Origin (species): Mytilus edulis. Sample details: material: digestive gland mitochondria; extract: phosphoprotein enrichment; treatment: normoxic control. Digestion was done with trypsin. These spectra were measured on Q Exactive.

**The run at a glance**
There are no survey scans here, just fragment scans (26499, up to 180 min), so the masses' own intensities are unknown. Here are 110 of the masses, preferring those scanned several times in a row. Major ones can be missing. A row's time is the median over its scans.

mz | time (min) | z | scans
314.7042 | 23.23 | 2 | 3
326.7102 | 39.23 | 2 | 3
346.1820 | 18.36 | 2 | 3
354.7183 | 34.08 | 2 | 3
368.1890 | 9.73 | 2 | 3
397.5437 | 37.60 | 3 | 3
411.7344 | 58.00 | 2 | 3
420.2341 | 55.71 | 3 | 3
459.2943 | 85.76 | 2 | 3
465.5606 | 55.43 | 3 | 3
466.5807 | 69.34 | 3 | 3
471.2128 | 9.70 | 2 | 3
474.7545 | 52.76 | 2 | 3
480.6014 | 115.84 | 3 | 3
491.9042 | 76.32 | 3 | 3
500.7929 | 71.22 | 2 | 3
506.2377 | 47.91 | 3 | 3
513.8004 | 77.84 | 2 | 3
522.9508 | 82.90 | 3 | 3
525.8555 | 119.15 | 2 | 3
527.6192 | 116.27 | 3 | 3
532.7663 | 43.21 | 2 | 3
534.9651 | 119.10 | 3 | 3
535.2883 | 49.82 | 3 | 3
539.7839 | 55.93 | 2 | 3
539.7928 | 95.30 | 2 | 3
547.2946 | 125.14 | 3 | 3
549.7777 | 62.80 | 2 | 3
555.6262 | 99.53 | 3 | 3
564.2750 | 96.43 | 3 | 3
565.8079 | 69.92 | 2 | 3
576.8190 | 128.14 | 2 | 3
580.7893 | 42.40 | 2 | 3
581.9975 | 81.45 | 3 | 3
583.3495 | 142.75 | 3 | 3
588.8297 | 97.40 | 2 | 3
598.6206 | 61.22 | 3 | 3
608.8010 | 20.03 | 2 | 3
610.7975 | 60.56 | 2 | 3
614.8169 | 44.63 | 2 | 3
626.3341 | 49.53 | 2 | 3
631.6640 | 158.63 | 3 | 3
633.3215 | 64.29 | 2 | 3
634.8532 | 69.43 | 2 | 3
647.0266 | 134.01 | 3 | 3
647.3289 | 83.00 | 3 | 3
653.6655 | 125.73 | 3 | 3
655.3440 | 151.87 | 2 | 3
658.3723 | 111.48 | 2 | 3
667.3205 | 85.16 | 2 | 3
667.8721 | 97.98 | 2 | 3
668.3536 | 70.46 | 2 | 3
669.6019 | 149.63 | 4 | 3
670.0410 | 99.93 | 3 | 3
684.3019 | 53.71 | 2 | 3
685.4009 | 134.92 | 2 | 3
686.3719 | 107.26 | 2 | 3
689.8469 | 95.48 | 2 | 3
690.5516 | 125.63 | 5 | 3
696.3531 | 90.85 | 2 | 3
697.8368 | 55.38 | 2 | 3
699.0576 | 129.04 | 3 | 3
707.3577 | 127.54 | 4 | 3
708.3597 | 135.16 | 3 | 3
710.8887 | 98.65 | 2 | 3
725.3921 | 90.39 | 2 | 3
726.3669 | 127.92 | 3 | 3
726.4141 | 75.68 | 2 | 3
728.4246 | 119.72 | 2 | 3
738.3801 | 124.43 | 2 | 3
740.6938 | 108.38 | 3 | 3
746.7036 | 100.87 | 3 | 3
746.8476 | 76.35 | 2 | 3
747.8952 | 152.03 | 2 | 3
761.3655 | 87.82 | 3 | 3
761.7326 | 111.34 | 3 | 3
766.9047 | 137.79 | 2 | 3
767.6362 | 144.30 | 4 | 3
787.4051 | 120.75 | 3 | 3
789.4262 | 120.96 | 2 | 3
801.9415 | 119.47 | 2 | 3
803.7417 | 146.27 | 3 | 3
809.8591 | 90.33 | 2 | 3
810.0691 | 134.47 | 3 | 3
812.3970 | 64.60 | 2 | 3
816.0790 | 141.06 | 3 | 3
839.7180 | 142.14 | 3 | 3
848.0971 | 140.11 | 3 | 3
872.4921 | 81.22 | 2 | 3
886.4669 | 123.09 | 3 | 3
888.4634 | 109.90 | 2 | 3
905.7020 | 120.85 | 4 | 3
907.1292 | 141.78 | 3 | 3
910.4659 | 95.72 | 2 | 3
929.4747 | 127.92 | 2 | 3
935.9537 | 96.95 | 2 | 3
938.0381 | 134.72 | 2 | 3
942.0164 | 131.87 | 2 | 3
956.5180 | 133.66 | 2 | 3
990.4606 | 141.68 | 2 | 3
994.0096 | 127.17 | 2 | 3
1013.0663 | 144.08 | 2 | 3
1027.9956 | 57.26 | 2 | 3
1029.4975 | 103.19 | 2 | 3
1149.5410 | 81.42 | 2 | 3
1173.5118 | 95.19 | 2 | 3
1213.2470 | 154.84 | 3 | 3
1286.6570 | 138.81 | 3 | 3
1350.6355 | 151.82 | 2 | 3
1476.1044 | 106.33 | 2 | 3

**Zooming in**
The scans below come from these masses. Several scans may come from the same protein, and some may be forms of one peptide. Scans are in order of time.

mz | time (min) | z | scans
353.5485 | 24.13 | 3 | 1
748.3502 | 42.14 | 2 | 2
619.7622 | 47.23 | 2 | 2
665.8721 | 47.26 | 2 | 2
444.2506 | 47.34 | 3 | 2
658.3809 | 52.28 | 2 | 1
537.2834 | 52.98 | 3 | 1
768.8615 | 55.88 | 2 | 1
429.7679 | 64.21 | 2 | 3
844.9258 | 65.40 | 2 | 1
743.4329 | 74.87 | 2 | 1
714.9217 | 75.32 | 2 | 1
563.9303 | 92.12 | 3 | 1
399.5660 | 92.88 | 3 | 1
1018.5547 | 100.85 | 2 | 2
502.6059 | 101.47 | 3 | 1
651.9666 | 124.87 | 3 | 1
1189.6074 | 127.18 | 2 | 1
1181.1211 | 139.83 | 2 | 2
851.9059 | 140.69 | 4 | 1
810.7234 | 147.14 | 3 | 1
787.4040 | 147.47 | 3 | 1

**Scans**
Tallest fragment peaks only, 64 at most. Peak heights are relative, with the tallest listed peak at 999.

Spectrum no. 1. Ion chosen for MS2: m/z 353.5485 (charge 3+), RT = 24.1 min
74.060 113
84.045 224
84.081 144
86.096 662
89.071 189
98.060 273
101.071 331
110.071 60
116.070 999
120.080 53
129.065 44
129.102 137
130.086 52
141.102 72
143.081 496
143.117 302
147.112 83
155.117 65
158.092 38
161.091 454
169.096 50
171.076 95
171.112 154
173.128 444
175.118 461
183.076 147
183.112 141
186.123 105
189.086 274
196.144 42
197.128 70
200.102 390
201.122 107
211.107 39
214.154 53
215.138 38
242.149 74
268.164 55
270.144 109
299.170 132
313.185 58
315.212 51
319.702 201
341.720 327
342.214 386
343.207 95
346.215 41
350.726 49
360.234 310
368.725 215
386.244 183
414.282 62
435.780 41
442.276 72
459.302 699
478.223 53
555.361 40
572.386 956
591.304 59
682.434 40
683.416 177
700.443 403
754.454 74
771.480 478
Putative peptide: STVAQIVK[Carbamidomethyl]R
Confidence in the match: fairly confident, 90%
From: ATP synthase subunit alpha (MEDL_55948, A0A8S3UNN8)
Ion assignments: 74.06 is immonium T | 84.05 is immonium Q-NH3 | 86.10 is immonium L/I | 101.07 is immonium Q | 143.12 is internal VA-CO | 158.09 is y1-NH3 | 161.09 is a2 | 171.08 is b2-H2O | 171.11 is internal VA | 173.13 is internal TV-CO | 175.12 is y1 | 183.11 is internal TV-H2O | 189.09 is b2 | 200.10 is internal AQ | 201.12 is internal TV | 214.15 is internal QI-CO | 242.15 is internal QI | 270.14 is b3-H2O | 299.17 is internal VAQ | 313.19 is internal AQI | 342.21 is y5-NH3²⁺ | 343.21 is y2-NH3 | 350.73 is y5²⁺ | 360.23 is y2 | 386.24 is y6²⁺ | 435.78 is y7²⁺ | 442.28 is y3-NH3 | 459.30 is y3 | 555.36 is y4-NH3 | 572.39 is y4 | 683.42 is y5-NH3 | 700.44 is y5 | 754.45 is y6-NH3 | 771.48 is y6

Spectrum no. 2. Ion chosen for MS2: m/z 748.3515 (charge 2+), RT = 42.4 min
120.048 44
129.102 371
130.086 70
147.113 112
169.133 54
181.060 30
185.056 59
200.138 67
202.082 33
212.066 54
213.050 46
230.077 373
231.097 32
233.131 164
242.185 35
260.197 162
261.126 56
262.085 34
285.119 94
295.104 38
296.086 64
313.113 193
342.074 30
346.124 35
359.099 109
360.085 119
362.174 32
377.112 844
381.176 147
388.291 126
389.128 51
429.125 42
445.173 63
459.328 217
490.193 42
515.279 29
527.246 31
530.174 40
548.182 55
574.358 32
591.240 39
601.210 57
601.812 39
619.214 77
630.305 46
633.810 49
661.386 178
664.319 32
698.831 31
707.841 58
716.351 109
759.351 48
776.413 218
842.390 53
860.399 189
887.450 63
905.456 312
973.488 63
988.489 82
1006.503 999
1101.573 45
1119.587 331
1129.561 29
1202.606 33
Putative peptide: DNM[Oxidation]ITEDSDAKLK
Confidence in the match: confident, 99%
From: ATP synthase subunit alpha (MEDL_55948, A0A8S3UNN8)
Ion assignments: 129.10 is y1-H2O | 130.09 is y1-NH3 | 147.11 is y1 | 200.14 is internal AK | 202.08 is a2 | 212.07 is b2-H2O | 213.05 is b2-NH3 | 230.08 is b2 | 231.10 is internal TE | 233.13 is internal M[Oxidation]I-CO | 242.19 is y2-H2O | 260.20 is y2 | 261.13 is internal M[Oxidation]I | 262.09 is internal NM[Oxidation] | 313.11 is b3-CH4SO | 346.12 is internal TED | 359.10 is b3-H2O | 360.09 is b3-NH3 | 362.17 is internal M[Oxidation]IT | 377.11 is b3 | 388.29 is y3 | 389.13 is internal DSDA | 459.33 is y4 | 490.19 is b4 | 527.25 is b5-CH4SO | 574.36 is y5 | 591.24 is b5 | 601.81 is y11-CH4SO²⁺ | 633.81 is y11²⁺ | 661.39 is y6 | 716.35 is parent-CH4SO²⁺ | 776.41 is y7 | 887.45 is y8-H2O | 905.46 is y8 | 988.49 is y9-H2O | 1006.50 is y9 | 1101.57 is y10-H2O | 1119.59 is y10

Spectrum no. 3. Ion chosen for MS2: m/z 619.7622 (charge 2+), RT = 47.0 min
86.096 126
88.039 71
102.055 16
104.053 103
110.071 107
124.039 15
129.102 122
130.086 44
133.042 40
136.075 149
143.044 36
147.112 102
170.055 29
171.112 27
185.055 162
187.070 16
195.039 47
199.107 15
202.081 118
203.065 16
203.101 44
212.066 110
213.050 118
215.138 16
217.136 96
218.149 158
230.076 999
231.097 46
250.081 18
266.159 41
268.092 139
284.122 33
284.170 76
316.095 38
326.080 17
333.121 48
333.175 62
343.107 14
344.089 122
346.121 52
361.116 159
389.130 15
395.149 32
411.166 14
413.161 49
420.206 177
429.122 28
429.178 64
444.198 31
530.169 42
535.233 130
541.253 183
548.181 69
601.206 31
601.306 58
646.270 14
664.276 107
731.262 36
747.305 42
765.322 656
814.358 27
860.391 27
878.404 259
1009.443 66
Putative peptide: DNMITEDSDAK
Confidence in the match: confident, 99%
From: ATP synthase subunit alpha (MEDL_55948, A0A8S3UNN8)
Ion assignments: 86.10 is immonium L/I | 88.04 is a1 | 102.06 is immonium E | 104.05 is immonium M | 129.10 is y1-H2O | 130.09 is y1-NH3 | 147.11 is y1 | 185.06 is internal DS-H2O | 187.07 is internal DA | 202.08 is a2 | 203.07 is internal DS | 203.10 is internal TE-CO | 212.07 is b2-H2O | 213.05 is b2-NH3 | 215.14 is internal IT | 218.15 is y2 | 230.08 is b2 | 231.10 is internal TE | 333.12 is a3 | 333.18 is y3 | 343.11 is b3-H2O | 344.09 is b3-NH3 | 346.12 is internal TED | 361.12 is b3 | 389.13 is internal DSDA | 420.21 is y4 | 535.23 is y5 | 646.27 is y6-H2O | 664.28 is y6 | 747.31 is y7-H2O | 765.32 is y7 | 860.39 is y8-H2O | 878.40 is y8 | 1009.44 is y9

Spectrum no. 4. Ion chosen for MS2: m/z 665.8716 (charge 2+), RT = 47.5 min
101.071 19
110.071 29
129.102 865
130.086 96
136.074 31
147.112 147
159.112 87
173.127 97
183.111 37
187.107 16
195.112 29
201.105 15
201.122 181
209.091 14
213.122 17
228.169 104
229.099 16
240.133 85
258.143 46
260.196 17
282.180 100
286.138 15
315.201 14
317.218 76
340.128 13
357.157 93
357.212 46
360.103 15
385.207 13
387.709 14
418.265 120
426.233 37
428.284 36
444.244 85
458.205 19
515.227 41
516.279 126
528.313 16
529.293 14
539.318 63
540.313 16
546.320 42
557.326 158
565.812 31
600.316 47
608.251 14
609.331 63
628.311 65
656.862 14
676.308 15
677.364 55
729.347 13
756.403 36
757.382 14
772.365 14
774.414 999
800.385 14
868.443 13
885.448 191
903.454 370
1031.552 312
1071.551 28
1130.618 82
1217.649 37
Putative peptide: ISVKEPMQTGIK
Confidence in the match: confident, 99%
From: ATP synthase subunit alpha (MEDL_55948, A0A8S3UNN8)
Ion assignments: 101.07 is immonium Q | 129.10 is y1-H2O | 130.09 is y1-NH3 | 147.11 is y1 | 159.11 is internal SV-CO | 173.13 is a2 | 183.11 is b2-H2O | 187.11 is internal SV | 201.11 is internal PM-CO | 201.12 is b2 | 228.17 is internal VK | 229.10 is internal PM | 240.13 is internal KE-H2O | 258.14 is internal KE | 260.20 is y2 | 282.18 is b3-H2O | 315.20 is internal SVK | 317.22 is y3 | 357.16 is internal PMQ | 357.21 is internal VKE | 387.71 is y7²⁺ | 418.27 is y4 | 428.28 is b4 | 444.24 is internal SVKE | 458.21 is internal PMQT | 515.23 is internal PMQTG | 516.28 is y9²⁺ | 528.31 is y5-H2O | 529.29 is y5-NH3 | 539.32 is b5-H2O | 546.32 is y5 | 557.33 is b5 | 565.81 is y10²⁺ | 600.32 is y11-H2O²⁺ | 609.33 is y11²⁺ | 628.31 is internal PMQTGI | 656.86 is parent-H2O²⁺ | 677.36 is y6 | 756.40 is y7-H2O | 757.38 is y7-NH3 | 774.41 is y7 | 885.45 is y8-H2O | 903.45 is y8 | 1031.55 is y9 | 1071.55 is b10 | 1130.62 is y10 | 1217.65 is y11

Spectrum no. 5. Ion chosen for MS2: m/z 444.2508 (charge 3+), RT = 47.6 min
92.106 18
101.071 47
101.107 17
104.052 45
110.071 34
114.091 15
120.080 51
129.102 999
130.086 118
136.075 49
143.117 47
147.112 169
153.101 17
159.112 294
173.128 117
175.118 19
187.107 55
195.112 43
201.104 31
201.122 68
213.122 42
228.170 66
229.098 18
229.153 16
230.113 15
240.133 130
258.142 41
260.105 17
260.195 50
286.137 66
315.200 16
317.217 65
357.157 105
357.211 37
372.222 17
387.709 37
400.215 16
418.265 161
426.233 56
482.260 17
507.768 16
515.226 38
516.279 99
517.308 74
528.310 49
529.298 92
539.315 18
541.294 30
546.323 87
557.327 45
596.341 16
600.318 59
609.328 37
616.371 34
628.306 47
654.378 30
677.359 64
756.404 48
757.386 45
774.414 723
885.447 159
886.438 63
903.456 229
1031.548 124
The same neutral mass as scan 4, in a different charge state and at about the same time. Recurring here: that scan's y5, y6, y7, y7²⁺, y8, y9, y9²⁺ and y11²⁺.
Putative peptide: ISVKEPMQTGIK
Confidence in the match: confident, 99%
From: ATP synthase subunit alpha (MEDL_55948, A0A8S3UNN8)
Ion assignments: 101.07 is immonium Q | 101.11 is immonium K | 104.05 is immonium M | 129.10 is y1-H2O | 130.09 is y1-NH3 | 147.11 is y1 | 159.11 is y3²⁺ | 173.13 is a2 | 187.11 is internal SV | 201.10 is internal PM-CO | 201.12 is b2 | 228.17 is internal VK | 229.10 is internal PM | 230.11 is internal QT | 240.13 is internal KE-H2O | 258.14 is internal KE | 260.11 is internal MQ | 260.20 is y2 | 315.20 is internal SVK | 317.22 is y3 | 357.16 is internal PMQ | 357.21 is internal VKE | 387.71 is y7²⁺ | 400.22 is internal QTGI | 418.27 is y4 | 507.77 is b9²⁺ | 515.23 is internal PMQTG | 516.28 is y9²⁺ | 528.31 is y5-H2O | 529.30 is y5-NH3 | 539.32 is b5-H2O | 546.32 is y5 | 557.33 is b5 | 600.32 is y11-H2O²⁺ | 609.33 is y11²⁺ | 628.31 is internal PMQTGI | 654.38 is b6 | 677.36 is y6 | 756.40 is y7-H2O | 757.39 is y7-NH3 | 774.41 is y7 | 885.45 is y8-H2O | 903.46 is y8 | 1031.55 is y9

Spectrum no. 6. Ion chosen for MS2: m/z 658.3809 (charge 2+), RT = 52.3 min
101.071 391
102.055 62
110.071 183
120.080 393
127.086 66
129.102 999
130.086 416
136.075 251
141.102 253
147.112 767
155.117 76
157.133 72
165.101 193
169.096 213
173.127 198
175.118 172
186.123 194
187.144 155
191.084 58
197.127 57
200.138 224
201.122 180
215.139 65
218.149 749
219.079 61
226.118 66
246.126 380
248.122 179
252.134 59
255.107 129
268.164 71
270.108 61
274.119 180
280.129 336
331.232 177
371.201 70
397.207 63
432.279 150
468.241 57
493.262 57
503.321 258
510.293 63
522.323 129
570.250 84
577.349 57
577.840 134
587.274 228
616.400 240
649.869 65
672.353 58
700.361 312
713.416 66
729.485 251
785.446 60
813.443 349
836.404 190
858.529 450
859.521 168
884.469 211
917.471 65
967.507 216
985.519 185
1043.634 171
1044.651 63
Putative peptide: GSQK[Carbamidomethyl]ELLATIAK
Confidence in the match: leaning, 75%
Close rivals: something else - doubtful, 25%
From: ATP synthase subunit alpha (MEDL_55948, A0A8S3UNN8), if the peptide is right
Ion assignments: 101.07 is immonium Q | 102.06 is immonium E | 129.10 is y1-H2O | 130.09 is y1-NH3 | 147.11 is y1 | 187.14 is internal TI-CO | 197.13 is internal TI-H2O | 200.14 is y2-H2O | 201.12 is y2-NH3 | 215.14 is internal TI | 218.15 is y2 | 255.11 is b3-H2O | 331.23 is y3 | 432.28 is y4 | 493.26 is b9²⁺ | 503.32 is y5 | 522.32 is y9²⁺ | 570.25 is b5-NH3 | 577.35 is y10-H2O²⁺ | 577.84 is y10-NH3²⁺ | 587.27 is b5 | 616.40 is y6 | 649.87 is parent-NH3²⁺ | 700.36 is b6 | 729.49 is y7 | 785.45 is a7 | 813.44 is b7 | 858.53 is y8 | 884.47 is b8 | 967.51 is b9-H2O | 985.52 is b9 | 1043.63 is y9

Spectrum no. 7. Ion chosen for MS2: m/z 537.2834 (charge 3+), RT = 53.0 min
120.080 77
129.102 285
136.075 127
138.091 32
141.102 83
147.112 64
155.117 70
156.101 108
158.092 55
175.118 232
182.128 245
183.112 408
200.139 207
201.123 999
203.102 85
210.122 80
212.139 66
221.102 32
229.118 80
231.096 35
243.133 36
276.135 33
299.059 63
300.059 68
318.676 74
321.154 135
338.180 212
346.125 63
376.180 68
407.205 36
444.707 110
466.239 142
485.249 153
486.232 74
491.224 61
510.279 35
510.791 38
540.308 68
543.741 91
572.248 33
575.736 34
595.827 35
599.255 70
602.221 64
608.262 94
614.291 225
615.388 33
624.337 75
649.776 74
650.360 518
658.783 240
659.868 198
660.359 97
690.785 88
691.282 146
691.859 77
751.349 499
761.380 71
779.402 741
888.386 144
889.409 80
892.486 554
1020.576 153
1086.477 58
Putative peptide: QVAGSM[Oxidation]KLELAQYR
Confidence in the match: confident, 99%
From: ATP synthase subunit alpha (MEDL_55948, A0A8S3UNN8)
Ion assignments: 136.08 is immonium Y | 158.09 is y1-NH3 | 175.12 is y1 | 200.14 is a2 | 210.12 is b2-H2O | 321.15 is y2-NH3 | 338.18 is y2 | 466.24 is y3 | 510.79 is y8²⁺ | 572.25 is b6-H2O | 650.36 is y5 | 691.86 is y12²⁺ | 779.40 is y6 | 892.49 is y7 | 1020.58 is y8

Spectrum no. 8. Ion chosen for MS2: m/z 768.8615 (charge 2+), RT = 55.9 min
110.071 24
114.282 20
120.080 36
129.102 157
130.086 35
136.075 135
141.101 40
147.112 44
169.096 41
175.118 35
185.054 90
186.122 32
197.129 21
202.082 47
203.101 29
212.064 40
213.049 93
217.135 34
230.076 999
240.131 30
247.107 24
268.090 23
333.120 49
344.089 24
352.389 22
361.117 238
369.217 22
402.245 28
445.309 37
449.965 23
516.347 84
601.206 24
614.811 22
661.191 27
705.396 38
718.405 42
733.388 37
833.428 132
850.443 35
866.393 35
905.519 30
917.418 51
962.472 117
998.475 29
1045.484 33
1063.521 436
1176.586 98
Compared with scan 3, this peptide measures about 298.20 Da heavier. The peaks in common include scan 3's b2, b3 and y1. Moved by the same mass: scan 3's y2 to 516.35 (y4 here), y4 to 718.41 (y6 here), y5 to 833.43 (y7 here), y6 to 962.47 (y8 here), y7 to 1063.52 (y9 here).
Putative peptide: DNMITEDSDAK[Carbamidomethyl]LK
Confidence in the match: leaning, 75%
Close rivals: something else - doubtful, 25%
From: ATP synthase subunit alpha (MEDL_55948, A0A8S3UNN8), if the peptide is right
Ion assignments: 129.10 is y1-H2O | 130.09 is y1-NH3 | 147.11 is y1 | 202.08 is a2 | 212.06 is b2-H2O | 213.05 is b2-NH3 | 230.08 is b2 | 333.12 is a3 | 344.09 is b3-NH3 | 361.12 is b3 | 445.31 is y3 | 516.35 is y4 | 718.41 is y6 | 833.43 is y7 | 962.47 is y8 | 1063.52 is y9

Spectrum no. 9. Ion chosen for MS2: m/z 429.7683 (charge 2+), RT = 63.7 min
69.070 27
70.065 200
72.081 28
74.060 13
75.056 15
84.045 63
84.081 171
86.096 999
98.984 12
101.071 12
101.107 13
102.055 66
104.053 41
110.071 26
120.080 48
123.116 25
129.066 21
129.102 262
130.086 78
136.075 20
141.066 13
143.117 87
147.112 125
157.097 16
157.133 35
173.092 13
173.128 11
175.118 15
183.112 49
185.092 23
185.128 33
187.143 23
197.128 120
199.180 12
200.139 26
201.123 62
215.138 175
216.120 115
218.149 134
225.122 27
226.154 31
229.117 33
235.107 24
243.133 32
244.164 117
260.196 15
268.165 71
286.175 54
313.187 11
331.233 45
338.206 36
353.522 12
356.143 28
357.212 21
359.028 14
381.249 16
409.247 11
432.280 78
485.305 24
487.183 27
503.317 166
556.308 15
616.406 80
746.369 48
Putative peptide: ELLATIAK
Confidence in the match: confident, 99%
From: ATP synthase subunit alpha (MEDL_55948, A0A8S3UNN8)
Ion assignments: 74.06 is immonium T | 84.05 is immonium E-H2O | 84.08 is immonium K-NH3 | 86.10 is immonium L/I | 101.11 is immonium K | 102.06 is a1 | 129.10 is y1-H2O | 130.09 is y1-NH3 | 147.11 is y1 | 157.13 is internal LA-CO | 173.09 is internal AT | 185.13 is internal LA | 200.14 is y2-H2O | 201.12 is y2-NH3 | 215.14 is a2 | 218.15 is y2 | 225.12 is b2-H2O | 243.13 is b2 | 268.17 is internal LAT-H2O | 286.18 is internal LAT | 331.23 is y3 | 338.21 is b3-H2O | 357.21 is internal ATIA | 409.25 is b4-H2O | 432.28 is y4 | 485.31 is y5-H2O | 503.32 is y5 | 616.41 is y6

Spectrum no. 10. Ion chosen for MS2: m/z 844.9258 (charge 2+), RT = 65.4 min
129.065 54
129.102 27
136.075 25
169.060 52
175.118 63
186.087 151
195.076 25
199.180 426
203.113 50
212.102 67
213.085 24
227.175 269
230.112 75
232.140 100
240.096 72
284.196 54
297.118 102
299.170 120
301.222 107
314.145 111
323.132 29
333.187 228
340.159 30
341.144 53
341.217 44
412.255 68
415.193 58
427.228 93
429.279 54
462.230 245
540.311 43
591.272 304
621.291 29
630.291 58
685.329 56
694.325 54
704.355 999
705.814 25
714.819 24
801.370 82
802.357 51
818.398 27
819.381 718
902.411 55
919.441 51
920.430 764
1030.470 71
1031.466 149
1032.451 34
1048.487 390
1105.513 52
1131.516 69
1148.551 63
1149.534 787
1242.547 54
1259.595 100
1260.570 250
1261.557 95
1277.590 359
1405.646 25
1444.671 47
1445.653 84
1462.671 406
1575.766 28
Putative peptide: ILGQQTQTN[Deamidated]LEETGR
Confidence in the match: confident, 99%
From: ATP synthase subunit alpha (MEDL_55948, A0A8S3UNN8)
Ion assignments: 175.12 is y1 | 186.09 is internal GQ | 199.18 is a2 | 212.10 is internal QT-H2O | 227.18 is b2 | 230.11 is internal QT | 232.14 is y2 | 284.20 is b3 | 299.17 is internal LGQ | 314.15 is internal GQQ | 333.19 is y3 | 412.26 is b4 | 415.19 is internal GQQT | 427.23 is internal LGQQ | 462.23 is y4 | 540.31 is b5 | 591.27 is y5 | 630.29 is y11-H2O²⁺ | 694.33 is y12-H2O²⁺ | 704.36 is y6 | 801.37 is y7-H2O | 802.36 is y7-NH3 | 819.38 is y7 | 902.41 is y8-H2O | 920.43 is y8 | 1030.47 is y9-H2O | 1031.47 is y9-NH3 | 1048.49 is y9 | 1131.52 is y10-H2O | 1149.53 is y10 | 1260.57 is y11-NH3 | 1277.59 is y11 | 1405.65 is y12 | 1444.67 is y13-H2O | 1445.65 is y13-NH3 | 1462.67 is y13 | 1575.77 is y14

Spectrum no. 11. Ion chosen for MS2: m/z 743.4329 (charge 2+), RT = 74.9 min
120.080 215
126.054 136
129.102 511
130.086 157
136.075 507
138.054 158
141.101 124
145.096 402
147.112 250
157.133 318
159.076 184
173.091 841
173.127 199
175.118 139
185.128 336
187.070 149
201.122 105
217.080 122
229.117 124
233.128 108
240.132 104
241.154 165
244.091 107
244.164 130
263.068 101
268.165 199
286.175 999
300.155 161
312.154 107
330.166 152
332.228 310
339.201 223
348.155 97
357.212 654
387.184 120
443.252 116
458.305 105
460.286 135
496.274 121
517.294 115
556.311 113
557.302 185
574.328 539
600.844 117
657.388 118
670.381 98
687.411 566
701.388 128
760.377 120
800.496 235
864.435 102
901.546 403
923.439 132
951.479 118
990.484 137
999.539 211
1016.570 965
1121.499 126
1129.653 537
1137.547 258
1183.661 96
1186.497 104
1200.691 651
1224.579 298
Putative peptide: TAIAIDTIINQK[Carbamidomethyl]K
Confidence in the match: fairly confident, 90%
From: ATP synthase subunit alpha (MEDL_55948, A0A8S3UNN8)
Ion assignments: 129.10 is y1-H2O | 130.09 is y1-NH3 | 145.10 is a2 | 147.11 is y1 | 157.13 is internal AI-CO | 173.09 is b2 | 185.13 is internal AI | 201.12 is internal ID-CO | 217.08 is internal DT | 229.12 is internal ID | 268.17 is b3-H2O | 286.18 is b3 | 300.16 is internal AID | 312.15 is internal IDT-H2O | 330.17 is internal IDT | 332.23 is y2 | 339.20 is b4-H2O | 357.21 is b4 | 460.29 is y3 | 557.30 is y4-NH3 | 574.33 is y4 | 600.84 is y10²⁺ | 657.39 is y11²⁺ | 670.38 is b12²⁺ | 687.41 is y5 | 800.50 is y6 | 901.55 is y7 | 999.54 is y8-NH3 | 1016.57 is y8 | 1129.65 is y9 | 1183.66 is y10-NH3 | 1200.69 is y10

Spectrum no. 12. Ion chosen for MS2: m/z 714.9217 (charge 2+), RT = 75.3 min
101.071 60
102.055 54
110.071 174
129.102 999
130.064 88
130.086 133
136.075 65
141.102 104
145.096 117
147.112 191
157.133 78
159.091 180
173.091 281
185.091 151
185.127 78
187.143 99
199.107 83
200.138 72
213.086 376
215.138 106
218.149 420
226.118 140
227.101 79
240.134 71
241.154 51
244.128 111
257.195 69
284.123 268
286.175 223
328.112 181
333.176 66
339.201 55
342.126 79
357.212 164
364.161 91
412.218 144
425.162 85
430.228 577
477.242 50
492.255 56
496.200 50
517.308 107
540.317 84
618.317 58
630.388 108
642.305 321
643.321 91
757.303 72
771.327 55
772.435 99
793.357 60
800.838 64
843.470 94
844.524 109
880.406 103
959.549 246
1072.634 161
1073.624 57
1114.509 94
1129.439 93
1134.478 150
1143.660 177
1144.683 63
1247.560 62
Against scan 11, the neutral mass is about 57.02 Da lighter. Recurring here: that scan's b2, b3, b4 and y1. Moved by the same mass: scan 11's y4 to 517.31, y5 to 630.39, y7 to 844.52, y8 to 959.55, y9 to 1072.63.
Putative peptide: TAIAIDTIINQKK
Confidence in the match: confident, 99%
From: ATP synthase subunit alpha (MEDL_55948, A0A8S3UNN8)
Ion assignments: 101.07 is immonium Q | 129.10 is y1-H2O | 130.09 is y1-NH3 | 145.10 is a2 | 147.11 is y1 | 173.09 is b2 | 257.20 is y2-H2O | 286.18 is b3 | 339.20 is b4-H2O | 357.21 is b4 | 517.31 is y4 | 630.39 is y5 | 844.52 is y7 | 959.55 is y8 | 1072.63 is y9 | 1143.66 is y10

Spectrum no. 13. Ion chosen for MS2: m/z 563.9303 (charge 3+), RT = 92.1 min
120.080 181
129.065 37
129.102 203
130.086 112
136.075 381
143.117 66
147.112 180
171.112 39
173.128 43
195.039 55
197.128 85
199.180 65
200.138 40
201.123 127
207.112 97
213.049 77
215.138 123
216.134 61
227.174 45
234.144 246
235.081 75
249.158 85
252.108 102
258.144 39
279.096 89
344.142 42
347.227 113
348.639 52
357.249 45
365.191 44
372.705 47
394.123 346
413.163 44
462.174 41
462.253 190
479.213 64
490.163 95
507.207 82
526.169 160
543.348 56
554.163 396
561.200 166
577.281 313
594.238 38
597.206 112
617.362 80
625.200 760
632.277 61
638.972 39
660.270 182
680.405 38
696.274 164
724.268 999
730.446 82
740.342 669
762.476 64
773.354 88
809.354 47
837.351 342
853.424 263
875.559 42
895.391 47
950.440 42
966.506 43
Putative peptide: DN[Ammonia-loss]GM[Oxidation]HAVIIYDDLSK
Confidence in the match: leaning, 70%
Close rivals: something else - doubtful, 30%
From: ATP synthase subunit alpha (MEDL_55948, A0A8S3UNN8), if the peptide is right
Ion assignments: 129.10 is y1-H2O | 130.09 is y1-NH3 | 136.08 is immonium Y | 143.12 is internal AV-CO | 147.11 is y1 | 171.11 is internal AV | 173.13 is internal LS-CO | 195.04 is b2-H2O | 199.18 is internal II-CO | 201.12 is internal LS | 213.05 is b2 | 216.13 is y2-H2O | 227.17 is internal II | 234.14 is y2 | 279.10 is internal YD | 344.14 is internal DDL | 347.23 is y3 | 394.12 is internal YDD | 462.25 is y4 | 490.16 is b5-CH4SO | 507.21 is internal IYDD | 526.17 is a5 | 554.16 is b5 | 561.20 is b6-CH4SO | 577.28 is y5 | 597.21 is a6 | 625.20 is b6 | 660.27 is b7-CH4SO | 696.27 is a7 | 724.27 is b7 | 740.34 is y6 | 773.35 is b8-CH4SO | 809.35 is a8 | 837.35 is b8 | 853.42 is y7 | 950.44 is b9 | 966.51 is y8

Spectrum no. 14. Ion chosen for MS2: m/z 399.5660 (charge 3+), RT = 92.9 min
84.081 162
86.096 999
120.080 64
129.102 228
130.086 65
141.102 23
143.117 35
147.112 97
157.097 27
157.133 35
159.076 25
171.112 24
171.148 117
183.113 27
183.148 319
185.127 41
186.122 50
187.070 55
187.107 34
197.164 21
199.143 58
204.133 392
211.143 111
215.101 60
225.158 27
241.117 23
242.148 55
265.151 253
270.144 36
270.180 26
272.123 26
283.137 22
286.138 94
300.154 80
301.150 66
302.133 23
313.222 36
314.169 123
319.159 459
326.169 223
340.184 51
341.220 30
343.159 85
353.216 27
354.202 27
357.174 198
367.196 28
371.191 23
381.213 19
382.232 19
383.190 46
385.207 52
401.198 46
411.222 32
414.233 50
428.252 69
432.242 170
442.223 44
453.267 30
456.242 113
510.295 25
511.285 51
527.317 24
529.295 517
Putative peptide: VVDALGIPIDGK
Confidence in the match: confident, 99%
From: ATP synthase subunit alpha (MEDL_55948, A0A8S3UNN8)
Ion assignments: 84.08 is immonium K-NH3 | 86.10 is immonium L/I | 129.10 is y1-H2O | 130.09 is y1-NH3 | 143.12 is internal LG-CO | 147.11 is y1 | 157.13 is internal AL-CO | 159.08 is internal DA-CO | 171.11 is internal LG | 171.15 is a2 | 183.15 is internal IP-CO | 185.13 is internal AL | 186.12 is y2-H2O | 187.07 is internal DA | 187.11 is y2-NH3 | 199.14 is b2 | 204.13 is y2 | 211.14 is internal IP | 215.10 is internal VD | 242.15 is internal ALG | 265.15 is y5²⁺ | 286.14 is internal VDA | 300.15 is internal DAL | 301.15 is y3-H2O | 302.13 is y3-NH3 | 314.17 is b3 | 319.16 is y3 | 326.17 is internal PID | 357.17 is internal DALG | 367.20 is b4-H2O | 383.19 is internal PIDG | 385.21 is b4 | 414.23 is y4-H2O | 432.24 is y4 | 511.29 is y5-H2O | 529.30 is y5

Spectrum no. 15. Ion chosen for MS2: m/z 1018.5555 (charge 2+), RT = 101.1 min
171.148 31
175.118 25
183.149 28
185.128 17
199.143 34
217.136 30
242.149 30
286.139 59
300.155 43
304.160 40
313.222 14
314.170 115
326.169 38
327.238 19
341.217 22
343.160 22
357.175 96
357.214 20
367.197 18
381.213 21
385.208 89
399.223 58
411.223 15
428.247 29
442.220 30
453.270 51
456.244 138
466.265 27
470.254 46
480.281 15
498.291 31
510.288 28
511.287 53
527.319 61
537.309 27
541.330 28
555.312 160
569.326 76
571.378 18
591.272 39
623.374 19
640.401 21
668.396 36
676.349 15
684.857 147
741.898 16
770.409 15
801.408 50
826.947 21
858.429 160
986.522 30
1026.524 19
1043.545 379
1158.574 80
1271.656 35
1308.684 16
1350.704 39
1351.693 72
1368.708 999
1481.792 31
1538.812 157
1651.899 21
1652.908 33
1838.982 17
Against scan 14, the neutral mass is about 839.42 Da heavier. The peaks in common include scan 14's b2, b3 and b4. Moved by the same mass: that scan's y1 to 986.52 (y9 here), y2 to 1043.55 (y10 here), y3 to 1158.57 (y11 here), y4 to 1271.66 (y12 here), y5 to 1368.71 (y13 here).
Putative peptide: VVDALGIPIDGKGPLGTEER
Confidence in the match: confident, 99%
From: ATP synthase subunit alpha (MEDL_55948, A0A8S3UNN8)
Ion assignments: 171.15 is a2 | 175.12 is y1 | 185.13 is internal AL | 199.14 is b2 | 242.15 is internal ALG | 286.14 is internal VDA | 300.16 is internal DAL | 304.16 is y2 | 314.17 is b3 | 326.17 is internal PID | 357.18 is internal DALG | 357.21 is a4 | 367.20 is b4-H2O | 385.21 is b4 | 399.22 is internal VDAL | 480.28 is b5-H2O | 498.29 is b5 | 511.29 is internal PIDGK | 527.32 is a6 | 555.31 is b6 | 591.27 is y5 | 640.40 is a7 | 668.40 is b7 | 676.35 is y13-NH3²⁺ | 684.86 is y13²⁺ | 801.41 is y7 | 858.43 is y8 | 986.52 is y9 | 1026.52 is y10-NH3 | 1043.55 is y10 | 1158.57 is y11 | 1271.66 is y12 | 1350.70 is y13-H2O | 1351.69 is y13-NH3 | 1368.71 is y13 | 1481.79 is y14 | 1538.81 is y15 | 1651.90 is y16 | 1652.91 is y16 M+1

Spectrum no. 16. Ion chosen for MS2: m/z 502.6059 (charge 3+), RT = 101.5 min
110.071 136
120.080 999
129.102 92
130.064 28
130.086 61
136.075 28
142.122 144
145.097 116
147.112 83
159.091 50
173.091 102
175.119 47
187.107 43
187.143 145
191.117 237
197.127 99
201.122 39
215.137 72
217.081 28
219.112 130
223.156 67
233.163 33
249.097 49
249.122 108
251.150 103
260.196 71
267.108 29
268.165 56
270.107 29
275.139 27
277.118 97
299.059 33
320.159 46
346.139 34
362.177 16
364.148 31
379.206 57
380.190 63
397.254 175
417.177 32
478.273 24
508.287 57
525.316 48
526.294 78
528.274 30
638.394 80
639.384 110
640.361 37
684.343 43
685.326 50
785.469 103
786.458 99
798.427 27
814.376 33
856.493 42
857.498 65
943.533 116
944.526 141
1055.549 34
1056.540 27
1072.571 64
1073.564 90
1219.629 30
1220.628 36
Putative peptide: ITAFESAFLQ[Deamidated]HIK
Confidence in the match: leaning, 70%
Close rivals: ITAFESAFLQHIK isolated at M+1 - doubtful, 5%; something else - doubtful, 25%
Deamidation and a 13C precursor both add about 1 Da.
From: ATP synthase subunit alpha (MEDL_55948, A0A8S3UNN8), if the peptide is right
Ion assignments (first sequence): 110.07 is immonium H | 120.08 is immonium F | 129.10 is y1-H2O | 130.09 is y1-NH3 | 145.10 is internal TA-CO | 147.11 is y1 | 173.09 is internal TA | 187.14 is a2 | 191.12 is internal AF-CO | 197.13 is b2-H2O | 215.14 is b2 | 217.08 is internal ES | 219.11 is internal AF | 223.16 is internal HI-CO | 249.12 is internal FE-CO | 251.15 is internal HI | 260.20 is y2 | 267.11 is internal Q[Deamidated]H | 268.17 is b3-H2O | 277.12 is internal FE | 320.16 is internal TAF | 346.14 is internal FES-H2O | 364.15 is internal FES | 380.19 is internal LQ[Deamidated]H | 397.25 is y3 | 508.29 is y4-H2O | 526.29 is y4 | 528.27 is y9-H2O²⁺ | 639.38 is y5 | 786.46 is y6 | 857.50 is y7 | 944.53 is y8 | 1055.55 is y9-H2O | 1056.54 is y9-NH3 | 1073.56 is y9 | 1220.63 is y10

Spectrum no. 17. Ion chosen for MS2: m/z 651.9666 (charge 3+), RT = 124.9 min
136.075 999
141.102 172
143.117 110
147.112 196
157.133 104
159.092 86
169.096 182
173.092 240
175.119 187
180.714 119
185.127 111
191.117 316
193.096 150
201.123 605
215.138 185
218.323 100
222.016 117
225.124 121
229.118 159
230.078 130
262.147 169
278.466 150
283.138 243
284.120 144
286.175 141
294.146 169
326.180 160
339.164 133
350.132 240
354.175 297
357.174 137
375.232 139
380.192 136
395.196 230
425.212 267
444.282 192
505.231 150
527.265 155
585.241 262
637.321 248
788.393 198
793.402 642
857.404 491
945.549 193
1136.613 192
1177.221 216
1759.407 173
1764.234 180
Putative peptide: none found

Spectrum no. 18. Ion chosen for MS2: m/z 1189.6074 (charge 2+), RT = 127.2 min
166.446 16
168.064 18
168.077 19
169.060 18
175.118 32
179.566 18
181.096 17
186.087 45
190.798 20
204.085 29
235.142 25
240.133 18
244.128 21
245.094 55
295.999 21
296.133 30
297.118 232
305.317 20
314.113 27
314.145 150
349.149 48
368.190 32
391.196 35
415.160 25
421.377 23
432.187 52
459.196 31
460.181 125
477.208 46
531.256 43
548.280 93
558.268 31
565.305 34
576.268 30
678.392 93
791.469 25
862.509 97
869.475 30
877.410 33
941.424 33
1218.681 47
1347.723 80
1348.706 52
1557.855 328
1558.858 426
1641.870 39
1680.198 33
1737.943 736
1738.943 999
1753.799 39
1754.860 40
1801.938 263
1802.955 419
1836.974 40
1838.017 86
Putative peptide: QGQYVPM[Oxidation]PIEEQVAIIYAGVR isolated at M+1
Confidence in the match: fairly confident, 85%
Close rivals: something else - doubtful, 15%
From: ATP synthase subunit alpha (MEDL_55948, A0A8S3UNN8)
Ion assignments: 168.08 is b2-H2O | 169.06 is b2-NH3 | 175.12 is y1 | 186.09 is b2 | 296.13 is b3-H2O | 297.12 is b3-NH3 | 314.15 is b3 | 349.15 is internal GQY | 391.20 is internal QYV | 459.20 is b4-H2O | 460.18 is b4-NH3 | 477.21 is b4 | 548.28 is y5-NH3 | 558.27 is b5-H2O | 565.31 is y5 | 576.27 is b5 | 678.39 is y6 | 791.47 is y7 | 862.51 is y8 | 1218.68 is y11 | 1347.72 is y12 | 1557.86 is y14 | 1558.86 is y14 M+1 | 1737.94 is y16-CH4SO | 1738.94 is y16-CH4SO M+1 | 1801.94 is y16 | 1802.96 is y16 M+1

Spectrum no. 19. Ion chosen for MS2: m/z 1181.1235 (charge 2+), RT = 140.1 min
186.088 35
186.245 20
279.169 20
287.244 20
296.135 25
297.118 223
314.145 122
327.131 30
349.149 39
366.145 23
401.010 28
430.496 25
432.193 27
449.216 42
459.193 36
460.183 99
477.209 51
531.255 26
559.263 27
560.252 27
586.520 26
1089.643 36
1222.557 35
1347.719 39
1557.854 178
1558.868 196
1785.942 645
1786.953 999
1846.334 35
Putative peptide: QGQYVPMPIEEQVAIIYAGVR
Confidence in the match: fairly confident, 90%
From: ATP synthase subunit alpha (MEDL_55948, A0A8S3UNN8)
Ion assignments: 186.09 is b2 | 296.14 is b3-H2O | 297.12 is b3-NH3 | 314.15 is b3 | 349.15 is internal GQY | 449.22 is a4 | 459.19 is b4-H2O | 460.18 is b4-NH3 | 477.21 is b4 | 1089.64 is y10 | 1347.72 is y12 | 1557.85 is y14 | 1558.87 is y14 M+1 | 1785.94 is y16 | 1786.95 is y16 M+1

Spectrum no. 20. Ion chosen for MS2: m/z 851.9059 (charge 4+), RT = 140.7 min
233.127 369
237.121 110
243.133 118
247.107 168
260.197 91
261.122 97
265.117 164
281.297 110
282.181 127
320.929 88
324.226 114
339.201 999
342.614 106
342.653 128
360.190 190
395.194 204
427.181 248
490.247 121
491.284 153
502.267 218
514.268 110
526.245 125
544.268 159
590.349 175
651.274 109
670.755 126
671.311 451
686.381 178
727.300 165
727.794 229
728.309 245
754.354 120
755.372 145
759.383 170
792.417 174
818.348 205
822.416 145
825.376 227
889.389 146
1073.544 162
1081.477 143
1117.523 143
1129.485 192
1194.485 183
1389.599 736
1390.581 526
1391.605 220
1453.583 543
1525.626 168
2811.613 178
Putative peptide: YTIIVSATASDAAPLQYLAPYSGC[Carbamidomethyl]AM[Oxidation]GEYFR isolated at M+2
Confidence in the match: fairly confident, 85%
Close rivals: something else - doubtful, 15%
From: ATP synthase subunit alpha (MEDL_55948, A0A8S3UNN8)
Ion assignments: 237.12 is a2 | 243.13 is y3²⁺ | 247.11 is b2-H2O | 265.12 is b2 | 282.18 is internal APL | 339.20 is internal PLQ | 360.19 is b3-H2O | 491.28 is b4 | 502.27 is internal PLQY | 590.35 is b5 | 671.31 is y5 | 686.38 is internal PLQYLA | 727.30 is y12²⁺ | 754.35 is y6-CH4SO | 818.35 is y6 | 889.39 is y7 | 1453.58 is y12

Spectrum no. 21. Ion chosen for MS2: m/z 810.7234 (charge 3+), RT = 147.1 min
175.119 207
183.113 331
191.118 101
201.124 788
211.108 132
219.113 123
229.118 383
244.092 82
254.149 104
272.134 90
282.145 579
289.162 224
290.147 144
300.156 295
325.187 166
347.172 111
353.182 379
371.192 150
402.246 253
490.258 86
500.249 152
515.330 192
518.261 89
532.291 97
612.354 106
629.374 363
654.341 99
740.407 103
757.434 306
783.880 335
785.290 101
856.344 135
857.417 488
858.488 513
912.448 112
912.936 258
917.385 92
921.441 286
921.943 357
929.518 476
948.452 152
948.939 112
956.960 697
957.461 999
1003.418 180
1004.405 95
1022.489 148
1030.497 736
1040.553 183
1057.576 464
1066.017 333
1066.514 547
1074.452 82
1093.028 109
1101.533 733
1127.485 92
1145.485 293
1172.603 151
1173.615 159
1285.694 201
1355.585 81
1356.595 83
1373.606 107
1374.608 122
Putative peptide: EVAAFAQFGSDLDQATQNLLNR with a sodium ion in place of a proton (+21.982 Da); the site is not settled
Confidence in the match: fairly confident, 90%
From: ATP synthase subunit alpha (MEDL_55948, A0A8S3UNN8)
Ion assignments: 175.12 is y1 | 191.12 is internal AF-CO | 201.12 is a2 | 211.11 is b2-H2O | 219.11 is internal AF | 229.12 is b2 | 244.09 is internal DQ | 272.13 is y2-NH3 | 282.15 is b3-H2O | 289.16 is y2 | 300.16 is b3 | 347.17 is internal FAQ | 353.18 is b4-H2O | 371.19 is b4 | 402.25 is y3 | 500.25 is b5-H2O | 515.33 is y4 | 518.26 is b5 | 612.35 is y5-NH3 | 629.37 is y5 | 740.41 is y6-NH3 | 757.43 is y6 | 783.88 is y14²⁺ | 857.42 is y15²⁺ | 858.49 is y7 | 912.94 is y16-NH3²⁺ | 921.44 is b9 | 929.52 is y8 | 948.45 is y17-NH3²⁺ | 956.96 is y17²⁺ | 957.46 is y17²⁺ M+1 | 1030.50 is y18²⁺ | 1040.55 is y9-NH3 | 1057.58 is y9 | 1066.02 is y19²⁺ | 1066.51 is y19²⁺ M+1 | 1093.03 is y20-NH3²⁺ | 1101.53 is y20²⁺ | 1127.49 is b11-H2O | 1145.49 is b11 | 1172.60 is y10 | 1173.62 is y10 M+1 | 1285.69 is y11 | 1355.59 is b13-H2O | 1356.60 is b13-H2O M+1 | 1373.61 is b13 | 1374.61 is b13 M+1

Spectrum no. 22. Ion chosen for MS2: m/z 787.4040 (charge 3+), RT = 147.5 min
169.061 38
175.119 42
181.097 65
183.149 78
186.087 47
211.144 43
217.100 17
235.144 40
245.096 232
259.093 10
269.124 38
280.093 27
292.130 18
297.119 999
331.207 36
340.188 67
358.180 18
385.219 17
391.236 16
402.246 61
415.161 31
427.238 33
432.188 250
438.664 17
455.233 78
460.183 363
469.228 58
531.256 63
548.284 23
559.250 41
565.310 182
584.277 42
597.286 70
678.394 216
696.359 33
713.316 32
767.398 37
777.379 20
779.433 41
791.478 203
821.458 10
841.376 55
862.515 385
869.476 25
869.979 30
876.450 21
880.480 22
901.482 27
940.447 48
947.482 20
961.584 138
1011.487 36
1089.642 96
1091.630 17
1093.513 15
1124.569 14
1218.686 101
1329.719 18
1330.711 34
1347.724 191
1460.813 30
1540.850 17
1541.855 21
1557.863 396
Compared with scan 19, this peptide measures about 1.04 Da lighter. Recurring here: that scan's y10, y12 and y14.
Putative peptide: [Gln->pyro-Glu]-QGQYVPM[Oxidation]PIEEQVAIIYAGVR
Confidence in the match: confident, 99%
From: ATP synthase subunit alpha (MEDL_55948, A0A8S3UNN8)
Ion assignments: 169.06 is b2 | 175.12 is y1 | 183.15 is internal PI-CO | 186.09 is internal GQ | 211.14 is internal PI | 217.10 is internal PM[Oxidation]-CO | 245.10 is internal PM[Oxidation] | 259.09 is internal EE | 269.12 is a3 | 280.09 is b3-NH3 | 292.13 is internal QY | 297.12 is b3 | 331.21 is y3 | 340.19 is internal PIE | 358.18 is internal M[Oxidation]PI | 385.22 is y4-NH3 | 402.25 is y4 | 432.19 is a4 | 455.23 is internal PM[Oxidation]PI | 460.18 is b4 | 469.23 is internal PIEE | 531.26 is a5 | 548.28 is y5-NH3 | 559.25 is b5 | 565.31 is y5 | 584.28 is internal PM[Oxidation]PIE | 597.29 is internal PIEEQ | 678.39 is y6 | 696.36 is internal PIEEQV | 713.32 is internal PM[Oxidation]PIEE | 779.43 is y14²⁺ | 791.48 is y7 | 862.52 is y8 | 869.48 is y16-CH4SO²⁺ | 869.98 is y16-CH4SO²⁺ M+1 | 901.48 is y16²⁺ | 961.58 is y9 | 1089.64 is y10 | 1218.69 is y11 | 1329.72 is y12-H2O | 1330.71 is y12-NH3 | 1347.72 is y12 | 1460.81 is y13 | 1540.85 is y14-NH3 | 1541.86 is y14-NH3 M+1 | 1557.86 is y14

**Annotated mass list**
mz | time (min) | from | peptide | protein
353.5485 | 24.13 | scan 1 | STVAQIVK[Carbamidomethyl]R | ATP synthase subunit alpha (A0A8S3UNN8)
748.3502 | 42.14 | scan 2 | DNM[Oxidation]ITEDSDAKLK | ATP synthase subunit alpha (A0A8S3UNN8)
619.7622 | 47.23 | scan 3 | DNMITEDSDAK | ATP synthase subunit alpha (A0A8S3UNN8)
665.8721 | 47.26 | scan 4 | ISVKEPMQTGIK | ATP synthase subunit alpha (A0A8S3UNN8)
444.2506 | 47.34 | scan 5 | ISVKEPMQTGIK | ATP synthase subunit alpha (A0A8S3UNN8)
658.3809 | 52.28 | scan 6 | GSQK[Carbamidomethyl]ELLATIAK (uncertain) | ATP synthase subunit alpha (A0A8S3UNN8), if the peptide is right
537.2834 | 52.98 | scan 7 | QVAGSM[Oxidation]KLELAQYR | ATP synthase subunit alpha (A0A8S3UNN8)
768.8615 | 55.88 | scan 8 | DNMITEDSDAK[Carbamidomethyl]LK (uncertain) | ATP synthase subunit alpha (A0A8S3UNN8), if the peptide is right
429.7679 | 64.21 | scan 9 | ELLATIAK | ATP synthase subunit alpha (A0A8S3UNN8)
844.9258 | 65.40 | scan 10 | ILGQQTQTN[Deamidated]LEETGR | ATP synthase subunit alpha (A0A8S3UNN8)
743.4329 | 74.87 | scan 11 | TAIAIDTIINQK[Carbamidomethyl]K | ATP synthase subunit alpha (A0A8S3UNN8)
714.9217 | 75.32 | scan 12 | TAIAIDTIINQKK | ATP synthase subunit alpha (A0A8S3UNN8)
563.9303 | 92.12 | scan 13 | DN[Ammonia-loss]GM[Oxidation]HAVIIYDDLSK (uncertain) | ATP synthase subunit alpha (A0A8S3UNN8), if the peptide is right
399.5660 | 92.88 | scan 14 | VVDALGIPIDGK | ATP synthase subunit alpha (A0A8S3UNN8)
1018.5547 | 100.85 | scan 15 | VVDALGIPIDGKGPLGTEER | ATP synthase subunit alpha (A0A8S3UNN8)
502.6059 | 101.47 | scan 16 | ITAFESAFLQ[Deamidated]HIK (uncertain) | ATP synthase subunit alpha (A0A8S3UNN8), if the peptide is right
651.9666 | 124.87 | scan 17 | no label | -
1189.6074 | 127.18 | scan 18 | QGQYVPM[Oxidation]PIEEQVAIIYAGVR isolated at M+1 | ATP synthase subunit alpha (A0A8S3UNN8)
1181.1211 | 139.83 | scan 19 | QGQYVPMPIEEQVAIIYAGVR | ATP synthase subunit alpha (A0A8S3UNN8)
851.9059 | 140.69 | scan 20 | YTIIVSATASDAAPLQYLAPYSGC[Carbamidomethyl]AM[Oxidation]GEYFR isolated at M+2 | ATP synthase subunit alpha (A0A8S3UNN8)
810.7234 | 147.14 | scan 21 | EVAAFAQFGSDLDQATQNLLNR with a sodium ion in place of a proton (+21.982 Da); the site is not settled | ATP synthase subunit alpha (A0A8S3UNN8)
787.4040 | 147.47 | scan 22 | [Gln->pyro-Glu]-QGQYVPM[Oxidation]PIEEQVAIIYAGVR | ATP synthase subunit alpha (A0A8S3UNN8)

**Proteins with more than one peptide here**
- Scans 1, 2, 3, 4, 5, 7, 9, 10, 11, 12, 14, 15, 18, 19, 20, 21 and 22: 13 peptides of ATP synthase subunit alpha (MEDL_55948, A0A8S3UNN8). These scans cover residues 57-71, 149-168, 182-193, 218-230, 253-261, 270-300, 427-462, 472-492 and 520-540 of its 552 residues. Scans 6, 8, 13 and 16 may belong here too.